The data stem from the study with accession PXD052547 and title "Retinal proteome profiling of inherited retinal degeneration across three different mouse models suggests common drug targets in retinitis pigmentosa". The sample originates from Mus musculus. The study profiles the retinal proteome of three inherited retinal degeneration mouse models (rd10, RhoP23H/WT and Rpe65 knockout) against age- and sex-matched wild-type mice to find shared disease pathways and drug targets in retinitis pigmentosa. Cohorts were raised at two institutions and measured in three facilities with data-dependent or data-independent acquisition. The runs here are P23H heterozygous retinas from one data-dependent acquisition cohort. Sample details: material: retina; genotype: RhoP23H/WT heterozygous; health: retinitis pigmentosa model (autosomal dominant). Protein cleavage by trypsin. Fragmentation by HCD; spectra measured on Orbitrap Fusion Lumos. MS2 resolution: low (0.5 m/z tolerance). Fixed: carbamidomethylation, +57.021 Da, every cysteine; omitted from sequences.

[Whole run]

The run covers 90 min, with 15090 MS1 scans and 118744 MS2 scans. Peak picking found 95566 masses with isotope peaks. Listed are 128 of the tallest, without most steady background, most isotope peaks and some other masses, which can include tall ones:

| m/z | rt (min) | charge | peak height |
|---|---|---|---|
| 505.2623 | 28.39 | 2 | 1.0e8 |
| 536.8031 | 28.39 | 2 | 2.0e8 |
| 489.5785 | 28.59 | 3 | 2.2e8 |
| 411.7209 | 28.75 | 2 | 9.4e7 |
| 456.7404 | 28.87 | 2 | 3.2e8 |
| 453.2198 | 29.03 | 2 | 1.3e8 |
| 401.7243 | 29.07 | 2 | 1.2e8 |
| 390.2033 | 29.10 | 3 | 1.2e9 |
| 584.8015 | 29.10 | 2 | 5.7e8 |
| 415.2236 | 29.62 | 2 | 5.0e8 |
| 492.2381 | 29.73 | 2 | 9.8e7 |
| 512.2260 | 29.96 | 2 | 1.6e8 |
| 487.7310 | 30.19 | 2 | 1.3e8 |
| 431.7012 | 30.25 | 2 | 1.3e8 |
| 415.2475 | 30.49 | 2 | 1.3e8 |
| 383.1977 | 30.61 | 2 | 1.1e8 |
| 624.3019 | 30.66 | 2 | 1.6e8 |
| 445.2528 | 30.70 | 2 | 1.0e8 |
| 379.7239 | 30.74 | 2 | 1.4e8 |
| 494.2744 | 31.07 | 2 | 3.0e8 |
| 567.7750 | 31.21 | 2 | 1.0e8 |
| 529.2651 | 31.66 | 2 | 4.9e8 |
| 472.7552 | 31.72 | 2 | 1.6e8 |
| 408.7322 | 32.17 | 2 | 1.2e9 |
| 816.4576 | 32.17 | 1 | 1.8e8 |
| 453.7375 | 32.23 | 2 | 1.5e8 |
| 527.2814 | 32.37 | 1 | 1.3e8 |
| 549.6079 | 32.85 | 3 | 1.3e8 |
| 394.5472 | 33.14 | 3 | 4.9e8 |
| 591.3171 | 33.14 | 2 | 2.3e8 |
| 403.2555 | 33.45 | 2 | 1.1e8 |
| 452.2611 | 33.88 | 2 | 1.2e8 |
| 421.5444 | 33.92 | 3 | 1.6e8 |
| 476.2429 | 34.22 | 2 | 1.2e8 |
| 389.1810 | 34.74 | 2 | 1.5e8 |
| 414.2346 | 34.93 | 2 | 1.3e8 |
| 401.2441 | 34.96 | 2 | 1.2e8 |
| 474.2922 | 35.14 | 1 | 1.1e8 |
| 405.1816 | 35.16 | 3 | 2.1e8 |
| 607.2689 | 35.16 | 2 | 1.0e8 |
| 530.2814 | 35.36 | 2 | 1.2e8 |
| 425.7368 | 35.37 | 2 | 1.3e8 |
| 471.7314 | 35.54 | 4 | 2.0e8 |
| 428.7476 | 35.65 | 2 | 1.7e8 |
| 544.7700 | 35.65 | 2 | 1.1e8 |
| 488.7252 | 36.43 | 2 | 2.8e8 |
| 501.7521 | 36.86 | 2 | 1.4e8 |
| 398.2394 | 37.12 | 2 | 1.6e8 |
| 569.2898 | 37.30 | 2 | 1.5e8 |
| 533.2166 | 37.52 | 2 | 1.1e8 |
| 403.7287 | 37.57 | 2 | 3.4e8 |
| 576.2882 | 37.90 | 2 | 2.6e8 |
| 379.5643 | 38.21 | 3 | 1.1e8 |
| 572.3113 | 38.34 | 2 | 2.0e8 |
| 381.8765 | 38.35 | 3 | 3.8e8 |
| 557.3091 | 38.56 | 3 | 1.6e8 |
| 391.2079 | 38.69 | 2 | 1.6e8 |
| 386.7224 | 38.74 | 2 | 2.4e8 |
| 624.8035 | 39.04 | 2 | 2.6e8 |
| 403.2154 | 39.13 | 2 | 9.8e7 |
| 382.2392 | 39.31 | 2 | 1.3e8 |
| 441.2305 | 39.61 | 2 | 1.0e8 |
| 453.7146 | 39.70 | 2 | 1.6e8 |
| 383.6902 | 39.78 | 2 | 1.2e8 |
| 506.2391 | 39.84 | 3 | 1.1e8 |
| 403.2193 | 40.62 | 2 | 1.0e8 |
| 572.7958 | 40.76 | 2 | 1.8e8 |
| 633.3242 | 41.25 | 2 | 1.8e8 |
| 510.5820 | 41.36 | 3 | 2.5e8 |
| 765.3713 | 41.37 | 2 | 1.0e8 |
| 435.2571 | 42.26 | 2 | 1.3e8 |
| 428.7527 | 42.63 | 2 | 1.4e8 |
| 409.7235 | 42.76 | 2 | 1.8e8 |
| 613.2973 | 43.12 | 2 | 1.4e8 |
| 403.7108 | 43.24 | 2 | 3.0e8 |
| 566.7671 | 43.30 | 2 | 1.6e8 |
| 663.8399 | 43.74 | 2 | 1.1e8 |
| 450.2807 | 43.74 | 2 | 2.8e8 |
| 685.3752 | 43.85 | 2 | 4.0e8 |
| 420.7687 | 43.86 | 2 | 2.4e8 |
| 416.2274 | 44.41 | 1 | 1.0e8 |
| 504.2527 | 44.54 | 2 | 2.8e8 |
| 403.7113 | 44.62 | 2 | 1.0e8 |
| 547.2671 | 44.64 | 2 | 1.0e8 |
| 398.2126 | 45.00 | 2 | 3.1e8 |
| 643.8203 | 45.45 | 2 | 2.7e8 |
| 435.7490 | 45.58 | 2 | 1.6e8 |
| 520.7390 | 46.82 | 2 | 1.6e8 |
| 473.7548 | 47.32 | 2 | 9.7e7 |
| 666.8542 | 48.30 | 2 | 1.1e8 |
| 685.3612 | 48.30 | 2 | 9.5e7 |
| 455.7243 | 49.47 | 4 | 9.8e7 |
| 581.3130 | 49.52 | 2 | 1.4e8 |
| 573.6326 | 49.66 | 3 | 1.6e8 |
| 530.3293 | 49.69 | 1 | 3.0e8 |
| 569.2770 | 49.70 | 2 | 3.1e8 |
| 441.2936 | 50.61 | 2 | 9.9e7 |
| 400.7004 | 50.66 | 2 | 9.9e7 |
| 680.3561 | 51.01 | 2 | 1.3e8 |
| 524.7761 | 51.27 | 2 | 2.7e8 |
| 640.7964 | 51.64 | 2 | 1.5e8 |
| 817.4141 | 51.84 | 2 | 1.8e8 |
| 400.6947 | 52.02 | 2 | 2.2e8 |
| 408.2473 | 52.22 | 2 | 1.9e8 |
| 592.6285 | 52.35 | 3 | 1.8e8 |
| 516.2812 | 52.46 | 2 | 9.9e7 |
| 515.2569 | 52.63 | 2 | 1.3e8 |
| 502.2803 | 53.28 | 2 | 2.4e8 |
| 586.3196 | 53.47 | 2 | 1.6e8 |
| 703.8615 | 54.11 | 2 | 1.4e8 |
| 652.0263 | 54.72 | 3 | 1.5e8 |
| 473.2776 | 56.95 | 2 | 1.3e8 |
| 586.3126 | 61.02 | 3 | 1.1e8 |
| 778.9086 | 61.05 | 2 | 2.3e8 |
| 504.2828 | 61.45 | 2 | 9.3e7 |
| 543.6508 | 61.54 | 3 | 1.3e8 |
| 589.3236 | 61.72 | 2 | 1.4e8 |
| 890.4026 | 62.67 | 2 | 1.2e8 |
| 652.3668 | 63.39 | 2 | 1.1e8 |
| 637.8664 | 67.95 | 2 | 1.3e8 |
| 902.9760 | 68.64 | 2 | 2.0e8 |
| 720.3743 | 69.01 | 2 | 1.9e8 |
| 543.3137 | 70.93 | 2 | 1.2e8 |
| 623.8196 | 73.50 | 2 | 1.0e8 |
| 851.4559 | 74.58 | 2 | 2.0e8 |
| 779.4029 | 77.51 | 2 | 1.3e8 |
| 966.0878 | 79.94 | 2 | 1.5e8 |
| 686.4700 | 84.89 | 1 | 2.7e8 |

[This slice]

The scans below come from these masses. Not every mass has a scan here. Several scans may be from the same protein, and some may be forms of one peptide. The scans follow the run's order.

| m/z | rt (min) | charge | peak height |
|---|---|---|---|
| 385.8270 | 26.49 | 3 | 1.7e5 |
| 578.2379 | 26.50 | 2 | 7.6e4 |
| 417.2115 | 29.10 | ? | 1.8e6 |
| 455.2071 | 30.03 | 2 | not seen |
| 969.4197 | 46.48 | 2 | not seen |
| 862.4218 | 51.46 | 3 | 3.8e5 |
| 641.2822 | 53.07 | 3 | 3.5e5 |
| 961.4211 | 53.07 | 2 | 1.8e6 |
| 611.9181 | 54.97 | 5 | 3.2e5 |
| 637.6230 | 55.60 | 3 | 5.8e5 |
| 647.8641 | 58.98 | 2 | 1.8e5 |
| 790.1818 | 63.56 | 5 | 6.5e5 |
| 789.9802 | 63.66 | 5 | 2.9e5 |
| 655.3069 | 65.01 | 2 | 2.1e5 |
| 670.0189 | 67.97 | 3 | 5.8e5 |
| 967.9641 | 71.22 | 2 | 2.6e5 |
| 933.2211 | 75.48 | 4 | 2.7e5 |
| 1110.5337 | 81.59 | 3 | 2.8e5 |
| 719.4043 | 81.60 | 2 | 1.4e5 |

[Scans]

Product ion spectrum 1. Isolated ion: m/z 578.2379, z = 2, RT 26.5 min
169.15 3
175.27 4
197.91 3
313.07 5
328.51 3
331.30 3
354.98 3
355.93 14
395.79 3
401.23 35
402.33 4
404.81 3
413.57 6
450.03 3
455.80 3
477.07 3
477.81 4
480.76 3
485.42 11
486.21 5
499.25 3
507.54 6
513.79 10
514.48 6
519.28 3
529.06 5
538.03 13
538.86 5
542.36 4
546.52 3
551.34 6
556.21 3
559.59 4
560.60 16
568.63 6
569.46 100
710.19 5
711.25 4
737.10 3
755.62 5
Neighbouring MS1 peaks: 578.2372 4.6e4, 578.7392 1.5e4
Marked peaks:
175.27,y1
401.23,y3
538.03,y4
710.19,y6
355.93,y6²⁺
485.42,y9²⁺
513.79,y10²⁺
331.30,b4
169.15,b2-H2O
313.07,b4-H2O
569.46,prec-H2O²⁺
402.33,y3 13C
538.86,y4 13C
Possible sequences:
1. EGGSDGDHPER | 99%
From: 17S U2 SnRNP complex component HTATSF1 (Htatsf1, Q8BGC0)

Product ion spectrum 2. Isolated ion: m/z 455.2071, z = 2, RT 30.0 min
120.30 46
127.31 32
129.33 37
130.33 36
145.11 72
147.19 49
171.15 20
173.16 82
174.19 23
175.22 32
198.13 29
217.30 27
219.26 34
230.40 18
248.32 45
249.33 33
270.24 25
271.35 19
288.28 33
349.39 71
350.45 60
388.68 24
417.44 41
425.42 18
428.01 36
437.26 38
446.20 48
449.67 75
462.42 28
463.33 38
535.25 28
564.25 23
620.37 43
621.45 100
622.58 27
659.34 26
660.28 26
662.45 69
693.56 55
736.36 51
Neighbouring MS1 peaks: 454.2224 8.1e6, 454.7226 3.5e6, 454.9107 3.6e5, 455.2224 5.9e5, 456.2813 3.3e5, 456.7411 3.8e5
Marked peaks:
175.22,y1
288.28,y2
693.56,y6
217.30,b2
270.24,y2-H2O
535.25,y4 or b5
446.20,prec-H2O²⁺
Possible sequences:
1. TDSACSLR | 90%
From: Nesprin-1 (Syne1, Q6ZWR6)

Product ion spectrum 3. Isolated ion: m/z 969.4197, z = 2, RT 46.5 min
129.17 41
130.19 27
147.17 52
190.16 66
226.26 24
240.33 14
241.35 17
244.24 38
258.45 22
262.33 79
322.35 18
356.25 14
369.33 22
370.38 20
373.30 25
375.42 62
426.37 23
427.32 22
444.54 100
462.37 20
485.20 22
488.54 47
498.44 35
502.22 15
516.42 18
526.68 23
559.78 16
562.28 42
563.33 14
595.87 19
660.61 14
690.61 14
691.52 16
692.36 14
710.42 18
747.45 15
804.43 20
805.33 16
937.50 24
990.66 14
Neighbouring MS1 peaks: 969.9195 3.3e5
Marked peaks:
147.17,y1
262.33,y2
375.42,y3
488.54,y4
690.61,y6
747.45,y7
804.43,y8
990.66,y10
190.16,b1
562.28,b4
691.52,b5
129.17,y1-H2O
244.24,y2-H2O
563.33,b4 13C
Possible sequences:
1. (ac)-M(ox)DQEEEKGEGGSDLLDK | 99%
From: Purkinje cell protein 2 (L7) (Pcp2, A8IK50)

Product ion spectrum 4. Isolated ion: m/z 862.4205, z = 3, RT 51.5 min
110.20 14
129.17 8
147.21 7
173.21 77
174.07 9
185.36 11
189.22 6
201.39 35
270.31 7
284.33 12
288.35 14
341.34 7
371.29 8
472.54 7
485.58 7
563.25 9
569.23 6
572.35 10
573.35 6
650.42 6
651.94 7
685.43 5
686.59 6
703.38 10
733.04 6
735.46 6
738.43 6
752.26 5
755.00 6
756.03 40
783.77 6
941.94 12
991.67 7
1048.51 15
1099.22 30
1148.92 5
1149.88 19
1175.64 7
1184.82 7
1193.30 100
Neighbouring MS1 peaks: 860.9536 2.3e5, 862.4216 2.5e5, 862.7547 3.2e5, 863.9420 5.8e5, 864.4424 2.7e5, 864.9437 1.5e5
Marked peaks:
147.21,y1
284.33,y2
651.94,y11²⁺
941.94,y16²⁺
991.67,y17²⁺
1048.51,y18²⁺
1099.22,y19²⁺
1149.88,y20²⁺
1193.30,y21²⁺
201.39,b2
288.35,b3
703.38,b7
129.17,y1-H2O
270.31,b3-H2O
371.29,b4-H2O
685.43,b7-H2O
686.59,b7-NH3
173.21,a2
110.20,H immonium
Possible sequences:
1. SLSTTNVFACSDRPTVIYSSN(deam)HK | 35%
2. SLSTTNVFACSDR(cit)PTVIYSSNHK | 10%
The fragments leave the site open.
From: DNA damage-binding protein 1 (Ddb1, Q3U1J4), if the peptide is right

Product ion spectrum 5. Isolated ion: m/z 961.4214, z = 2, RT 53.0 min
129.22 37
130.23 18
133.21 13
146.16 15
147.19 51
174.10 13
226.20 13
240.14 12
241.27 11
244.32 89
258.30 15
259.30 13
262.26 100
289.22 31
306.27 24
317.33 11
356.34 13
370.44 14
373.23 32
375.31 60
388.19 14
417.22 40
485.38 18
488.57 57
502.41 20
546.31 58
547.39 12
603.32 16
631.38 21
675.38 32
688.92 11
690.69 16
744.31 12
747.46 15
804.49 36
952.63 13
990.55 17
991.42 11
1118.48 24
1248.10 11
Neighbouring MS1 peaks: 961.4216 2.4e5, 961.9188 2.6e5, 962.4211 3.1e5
Compared with scan 3, this peptide measures about 16.00 Da lighter. The peaks in common include that scan's y1, y2, y3, y4, y7, y8 and y10. Moved by the same mass: scan 3's b1 to 174.10, b4 to 546.31, b5 to 675.38.
Marked peaks:
147.19,y1
262.26,y2
375.31,y3
488.57,y4
603.32,y5
747.46,y7
804.49,y8
990.55,y10
688.92,y13²⁺
174.10,b1
289.22,b2
417.22,b3
546.31,b4
675.38,b5
1118.48,b9
129.22,y1-H2O
146.16,a1
952.63,prec-H2O²⁺
547.39,b4 13C
991.42,y10 13C
Possible sequences:
1. (ac)-MDQEEEKGEGGSDLLDK | 99%
From: Purkinje cell protein 2 (L7) (Pcp2, A8IK50)

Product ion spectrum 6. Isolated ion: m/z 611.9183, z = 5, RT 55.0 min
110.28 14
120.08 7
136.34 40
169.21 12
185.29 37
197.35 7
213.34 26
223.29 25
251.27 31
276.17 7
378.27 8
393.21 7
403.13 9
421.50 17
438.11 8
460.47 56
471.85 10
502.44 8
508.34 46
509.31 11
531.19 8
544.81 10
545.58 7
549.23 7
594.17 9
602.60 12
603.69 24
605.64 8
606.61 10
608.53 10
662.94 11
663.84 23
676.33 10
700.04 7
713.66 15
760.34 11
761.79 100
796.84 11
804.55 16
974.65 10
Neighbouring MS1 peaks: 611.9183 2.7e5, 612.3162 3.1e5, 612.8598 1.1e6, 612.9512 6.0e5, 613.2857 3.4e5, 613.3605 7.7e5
Marked peaks: no ion series assigned
Possible sequences: no confident match

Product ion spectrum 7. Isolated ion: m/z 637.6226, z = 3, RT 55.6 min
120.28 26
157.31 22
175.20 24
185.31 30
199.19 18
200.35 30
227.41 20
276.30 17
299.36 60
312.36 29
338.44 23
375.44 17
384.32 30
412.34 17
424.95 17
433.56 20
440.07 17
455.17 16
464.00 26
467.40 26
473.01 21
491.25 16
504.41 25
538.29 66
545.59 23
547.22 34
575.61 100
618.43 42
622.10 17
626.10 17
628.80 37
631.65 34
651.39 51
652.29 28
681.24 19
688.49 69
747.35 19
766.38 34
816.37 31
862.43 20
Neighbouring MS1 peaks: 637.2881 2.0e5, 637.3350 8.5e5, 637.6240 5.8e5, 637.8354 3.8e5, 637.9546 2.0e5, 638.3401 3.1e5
Marked peaks:
175.20,y1
467.40,y3
538.29,y4
651.39,y5
766.38,y6
491.25,b4-H2O
631.65,prec-H2O³⁺
120.28,F immonium
Possible sequences:
1. QNEHCLTNFDLAEYR at M+1 | 85%
From: Unconventional myosin-Va (Myo5a, Q99104)

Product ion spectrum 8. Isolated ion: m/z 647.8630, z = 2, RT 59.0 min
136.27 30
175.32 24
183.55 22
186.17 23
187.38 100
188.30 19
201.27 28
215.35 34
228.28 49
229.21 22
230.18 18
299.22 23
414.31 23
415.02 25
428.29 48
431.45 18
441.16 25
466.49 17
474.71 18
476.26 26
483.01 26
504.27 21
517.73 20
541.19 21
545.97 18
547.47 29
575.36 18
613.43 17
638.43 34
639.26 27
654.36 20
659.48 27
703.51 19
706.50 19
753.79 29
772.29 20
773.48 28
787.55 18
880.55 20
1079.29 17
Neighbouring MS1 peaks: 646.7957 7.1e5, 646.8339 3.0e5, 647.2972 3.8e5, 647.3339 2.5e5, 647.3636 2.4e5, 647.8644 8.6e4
Marked peaks:
175.32,y1
428.29,y4
541.19,y5
654.36,y6
880.55,y8
441.16,y8²⁺
228.28,b2
299.22,b3
414.31,b4
638.43,prec-H2O²⁺
Possible sequences:
1. INADPELLPGVR at M+1 | 99%
From: Metabotropic glutamate receptor 6 (Grm6, Q5NCH9)

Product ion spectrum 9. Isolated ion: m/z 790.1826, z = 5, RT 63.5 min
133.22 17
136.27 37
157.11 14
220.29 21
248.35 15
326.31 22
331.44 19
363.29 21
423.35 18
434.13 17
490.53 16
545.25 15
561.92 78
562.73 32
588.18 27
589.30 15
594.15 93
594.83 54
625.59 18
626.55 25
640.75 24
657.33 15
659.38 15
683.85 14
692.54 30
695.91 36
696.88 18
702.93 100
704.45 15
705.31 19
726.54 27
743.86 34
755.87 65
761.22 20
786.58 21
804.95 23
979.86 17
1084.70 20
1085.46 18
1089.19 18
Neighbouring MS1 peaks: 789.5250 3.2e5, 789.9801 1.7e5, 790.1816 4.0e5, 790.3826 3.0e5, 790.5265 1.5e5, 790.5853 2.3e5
Marked peaks:
331.44,y3
743.86,y7
640.75,y12²⁺
704.45,y13²⁺
761.22,y14²⁺
755.87,y21³⁺
248.35,b2
363.29,b3
434.13,b4
692.54,b13²⁺
133.22,a1
220.29,a2
786.58,prec-H2O⁵⁺
136.27,Y immonium
Possible sequences:
1. CSDAAGYPHATHDLEGPPLDAYSIQGQHTISPLDLAK at M+1 | 65%
2. CSDAAGYPHATHDLEGPPLDAYSIQGQ(deam)HTISPLDLAK | 10%
3. CSDAAGYPHATHDLEGPPLDAYSIQ(deam)GQHTISPLDLAK | 5%
From: Poly(rC)-binding protein 1 (Pcbp1, P60335), if the peptide is right

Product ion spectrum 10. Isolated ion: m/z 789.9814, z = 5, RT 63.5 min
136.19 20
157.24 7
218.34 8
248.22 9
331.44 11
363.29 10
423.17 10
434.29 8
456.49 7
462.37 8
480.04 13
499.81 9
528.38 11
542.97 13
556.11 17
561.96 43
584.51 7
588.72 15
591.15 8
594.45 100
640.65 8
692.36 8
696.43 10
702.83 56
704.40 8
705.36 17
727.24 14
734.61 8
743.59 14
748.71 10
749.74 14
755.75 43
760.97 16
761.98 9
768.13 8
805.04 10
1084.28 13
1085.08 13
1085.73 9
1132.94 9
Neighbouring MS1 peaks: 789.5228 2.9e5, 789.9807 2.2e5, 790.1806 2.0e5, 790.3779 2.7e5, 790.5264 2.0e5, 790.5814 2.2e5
Marked peaks:
218.34,y2
331.44,y3
743.59,y7
640.65,y12²⁺
760.97,y14²⁺
1084.28,y20²⁺
1132.94,y21²⁺
755.75,y21³⁺
248.22,b2
363.29,b3
434.29,b4
692.36,b13²⁺
561.96,b16³⁺ or b6
136.19,Y immonium
Possible sequences:
1. CSDAAGYPHATHDLEGPPLDAYSIQGQHTISPLDLAK | 98%
From: Poly(rC)-binding protein 1 (Pcbp1, P60335)

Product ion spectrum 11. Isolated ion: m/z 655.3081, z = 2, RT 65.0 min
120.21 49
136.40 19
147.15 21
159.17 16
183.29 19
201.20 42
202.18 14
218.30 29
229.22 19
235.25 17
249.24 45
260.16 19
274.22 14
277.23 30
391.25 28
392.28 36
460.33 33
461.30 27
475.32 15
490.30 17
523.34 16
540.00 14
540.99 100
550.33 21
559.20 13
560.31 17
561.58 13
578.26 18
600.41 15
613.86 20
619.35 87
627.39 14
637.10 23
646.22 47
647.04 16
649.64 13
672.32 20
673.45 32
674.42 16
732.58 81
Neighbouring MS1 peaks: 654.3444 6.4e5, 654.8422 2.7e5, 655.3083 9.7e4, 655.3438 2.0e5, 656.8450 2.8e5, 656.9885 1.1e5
Marked peaks:
391.25,y3
490.30,y4
619.35,y5
732.58,y6
277.23,b2
392.28,b3
578.26,b4
560.31,b4-H2O
249.24,a2
550.33,a4
646.22,prec-H2O²⁺
159.17,W immonium
Possible sequences:
1. FEDWLEVSER | 99%
From: Nesprin-1 (Syne1, Q6ZWR6)

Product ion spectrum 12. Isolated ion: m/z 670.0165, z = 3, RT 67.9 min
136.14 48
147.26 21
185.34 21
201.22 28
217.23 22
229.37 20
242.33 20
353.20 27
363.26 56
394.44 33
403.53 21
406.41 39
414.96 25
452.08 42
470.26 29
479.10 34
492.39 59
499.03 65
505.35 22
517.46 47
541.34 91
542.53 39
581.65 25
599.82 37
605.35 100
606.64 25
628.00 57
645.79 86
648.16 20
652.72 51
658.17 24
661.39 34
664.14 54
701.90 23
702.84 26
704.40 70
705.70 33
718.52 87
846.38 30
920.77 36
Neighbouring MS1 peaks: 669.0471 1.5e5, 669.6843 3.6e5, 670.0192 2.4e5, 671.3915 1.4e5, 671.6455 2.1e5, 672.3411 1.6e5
Marked peaks:
147.26,y1
363.26,y3
492.39,y4
605.35,y5
718.52,y6
846.38,y7
652.72,y11²⁺
470.26,b4
541.34,b5
704.40,b6
403.53,b7²⁺
517.46,b9²⁺
581.65,b10²⁺
645.79,b11²⁺
702.84,b12²⁺
242.33,a2
664.14,prec-H2O³⁺
136.14,Y immonium
542.53,b5 13C
Possible sequences:
1. RLEAAYTDLQ(deam)QILESEK | 45%
2. RLEAAYTDLQQILESEK at M+1 | 40%
From: Tubulin-specific chaperone A (Tbca, P48428)

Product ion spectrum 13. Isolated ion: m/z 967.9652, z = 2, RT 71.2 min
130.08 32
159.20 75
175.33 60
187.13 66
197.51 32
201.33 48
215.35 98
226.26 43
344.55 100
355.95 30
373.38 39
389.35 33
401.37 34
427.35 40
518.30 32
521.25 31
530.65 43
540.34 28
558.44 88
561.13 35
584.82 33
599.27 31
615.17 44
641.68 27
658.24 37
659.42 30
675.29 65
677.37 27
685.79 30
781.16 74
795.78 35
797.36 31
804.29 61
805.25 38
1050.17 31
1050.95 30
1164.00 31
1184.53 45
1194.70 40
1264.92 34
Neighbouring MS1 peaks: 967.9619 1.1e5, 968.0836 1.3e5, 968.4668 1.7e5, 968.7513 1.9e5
Marked peaks:
175.33,y1
389.35,y3
1164.00,y11
1264.92,y12
215.35,b2
187.13,a2
Possible sequences:
1. DVIPMDTLGPDGYATVDR | 99%
From: Splicing regulator ARVCF (Arvcf, P98203)

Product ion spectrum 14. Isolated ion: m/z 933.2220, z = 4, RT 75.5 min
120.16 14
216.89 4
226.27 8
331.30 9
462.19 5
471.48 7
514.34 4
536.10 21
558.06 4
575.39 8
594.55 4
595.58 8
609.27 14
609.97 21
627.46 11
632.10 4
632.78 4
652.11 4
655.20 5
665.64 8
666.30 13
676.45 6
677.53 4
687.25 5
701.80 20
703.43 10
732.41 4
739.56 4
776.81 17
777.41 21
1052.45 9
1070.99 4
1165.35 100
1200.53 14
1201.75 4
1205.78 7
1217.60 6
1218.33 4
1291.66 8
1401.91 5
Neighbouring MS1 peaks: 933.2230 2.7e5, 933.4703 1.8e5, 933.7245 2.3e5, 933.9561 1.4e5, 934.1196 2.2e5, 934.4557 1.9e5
Marked peaks:
575.39,y5
676.45,y6
1165.35,y22²⁺
777.41,y22³⁺
514.34,b4
627.46,b5
536.10,b8²⁺
1217.60,b9
666.30,b10²⁺
1401.91,b11
609.27,b9²⁺ or b5-H2O
1052.45,y19²⁺ or b8-H2O
1200.53,y23²⁺ or b9-NH3
120.16,F immonium
Possible sequences:
1. RVEEIWQEFLAPGAPSAIN(deam)LDSHSYEITSQNVK | 45%
2. RVEEIWQEFLAPGAPSAINLDSHSYEITSQNVK at M+1 | 25%
The extra dalton could be deamidation or an isotope peak.
From: Regulator of G-protein signaling 6 (Rgs6, Q9Z2H2), if the peptide is right

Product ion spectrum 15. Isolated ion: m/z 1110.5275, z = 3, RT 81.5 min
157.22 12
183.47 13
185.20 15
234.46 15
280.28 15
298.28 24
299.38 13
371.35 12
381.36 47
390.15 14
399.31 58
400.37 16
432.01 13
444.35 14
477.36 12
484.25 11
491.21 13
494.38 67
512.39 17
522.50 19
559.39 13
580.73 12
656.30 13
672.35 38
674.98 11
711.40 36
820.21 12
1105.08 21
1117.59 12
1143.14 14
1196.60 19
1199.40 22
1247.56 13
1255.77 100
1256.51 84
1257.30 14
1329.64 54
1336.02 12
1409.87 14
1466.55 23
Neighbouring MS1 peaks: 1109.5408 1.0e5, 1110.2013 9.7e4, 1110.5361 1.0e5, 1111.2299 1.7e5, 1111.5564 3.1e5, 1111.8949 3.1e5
Marked peaks:
711.40,y6
477.36,y8²⁺
1143.14,y21²⁺
1256.51,y23²⁺
1329.64,y24²⁺
1409.87,y25²⁺
1466.55,y26²⁺
185.20,b2
298.28,b3
399.31,b4
512.39,b5
672.35,b6
280.28,b3-H2O
381.36,b4-H2O
494.38,b5-H2O
157.22,a2
371.35,a4
400.37,b4 13C
Possible sequences:
1. SPLTICFPEYTGPSAFTEAVAHIQ(deam)GQYESK | 50%
From: a variant or close relative of Guanine nucleotide-binding protein G(o) subunit alpha (Gnao1, P18872), if the peptide is right

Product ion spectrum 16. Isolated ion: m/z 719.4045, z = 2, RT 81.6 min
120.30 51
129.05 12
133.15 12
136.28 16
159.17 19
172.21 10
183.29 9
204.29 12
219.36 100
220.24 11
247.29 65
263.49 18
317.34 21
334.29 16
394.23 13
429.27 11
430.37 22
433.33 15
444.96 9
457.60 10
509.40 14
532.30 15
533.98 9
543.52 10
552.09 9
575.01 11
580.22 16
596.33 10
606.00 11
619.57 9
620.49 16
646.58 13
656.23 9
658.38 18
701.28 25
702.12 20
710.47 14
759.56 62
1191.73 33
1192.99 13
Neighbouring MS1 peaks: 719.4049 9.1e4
Marked peaks:
543.52,y5
658.38,y6
759.56,y7
1191.73,y11
596.33,y11²⁺
247.29,b2
394.23,b3
509.40,b4
580.22,b5
129.05,y1-H2O
219.36,a2
710.47,prec-H2O²⁺
Possible sequences:
1. FVFDAVTDVIIAK | 99%
From: a variant or close relative of Guanine nucleotide-binding protein G(o) subunit alpha (Gnao1, P18872)

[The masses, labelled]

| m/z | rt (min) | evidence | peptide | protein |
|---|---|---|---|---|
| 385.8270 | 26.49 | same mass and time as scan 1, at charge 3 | EGGSDGDHPER | Htatsf1 |
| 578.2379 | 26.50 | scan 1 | EGGSDGDHPER | Htatsf1 |
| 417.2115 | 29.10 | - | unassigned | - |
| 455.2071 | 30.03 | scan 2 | TDSACSLR | Syne1 |
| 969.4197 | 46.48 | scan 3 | (ac)-M(ox)DQEEEKGEGGSDLLDK | Pcp2 |
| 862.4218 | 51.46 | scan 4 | SLSTTNVFACSDRPTVIYSSN(deam)HK (only a guess) | Ddb1, if the peptide is right |
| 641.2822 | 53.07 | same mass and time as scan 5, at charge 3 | (ac)-MDQEEEKGEGGSDLLDK | Pcp2 |
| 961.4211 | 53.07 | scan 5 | (ac)-MDQEEEKGEGGSDLLDK | Pcp2 |
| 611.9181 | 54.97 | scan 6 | unassigned | - |
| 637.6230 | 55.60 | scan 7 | QNEHCLTNFDLAEYR at M+1 | Myo5a |
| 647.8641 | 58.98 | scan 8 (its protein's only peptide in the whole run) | INADPELLPGVR at M+1 | Grm6 (rests on one peptide) |
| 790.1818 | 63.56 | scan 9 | CSDAAGYPHATHDLEGPPLDAYSIQGQHTISPLDLAK at M+1 (uncertain) | Pcbp1, if the peptide is right |
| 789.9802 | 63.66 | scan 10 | CSDAAGYPHATHDLEGPPLDAYSIQGQHTISPLDLAK | Pcbp1 |
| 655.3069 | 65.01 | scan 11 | FEDWLEVSER | Syne1 |
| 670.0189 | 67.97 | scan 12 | RLEAAYTDLQ(deam)QILESEK (modification uncertain) | Tbca |
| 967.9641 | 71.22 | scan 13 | DVIPMDTLGPDGYATVDR | Arvcf |
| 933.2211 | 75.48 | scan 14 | RVEEIWQEFLAPGAPSAIN(deam)LDSHSYEITSQNVK (only a guess) | Rgs6, if the peptide is right |
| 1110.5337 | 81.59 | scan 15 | SPLTICFPEYTGPSAFTEAVAHIQ(deam)GQYESK (only a guess) | a variant or close relative of Gnao1, if the peptide is right |
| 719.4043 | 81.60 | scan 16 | FVFDAVTDVIIAK | a variant or close relative of Gnao1 |

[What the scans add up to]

- Scans 2 and 11: 2 peptides of Nesprin-1 (Syne1, Q6ZWR6). These scans cover residues 8014-8023 and 8075-8082 of its 8799 residues.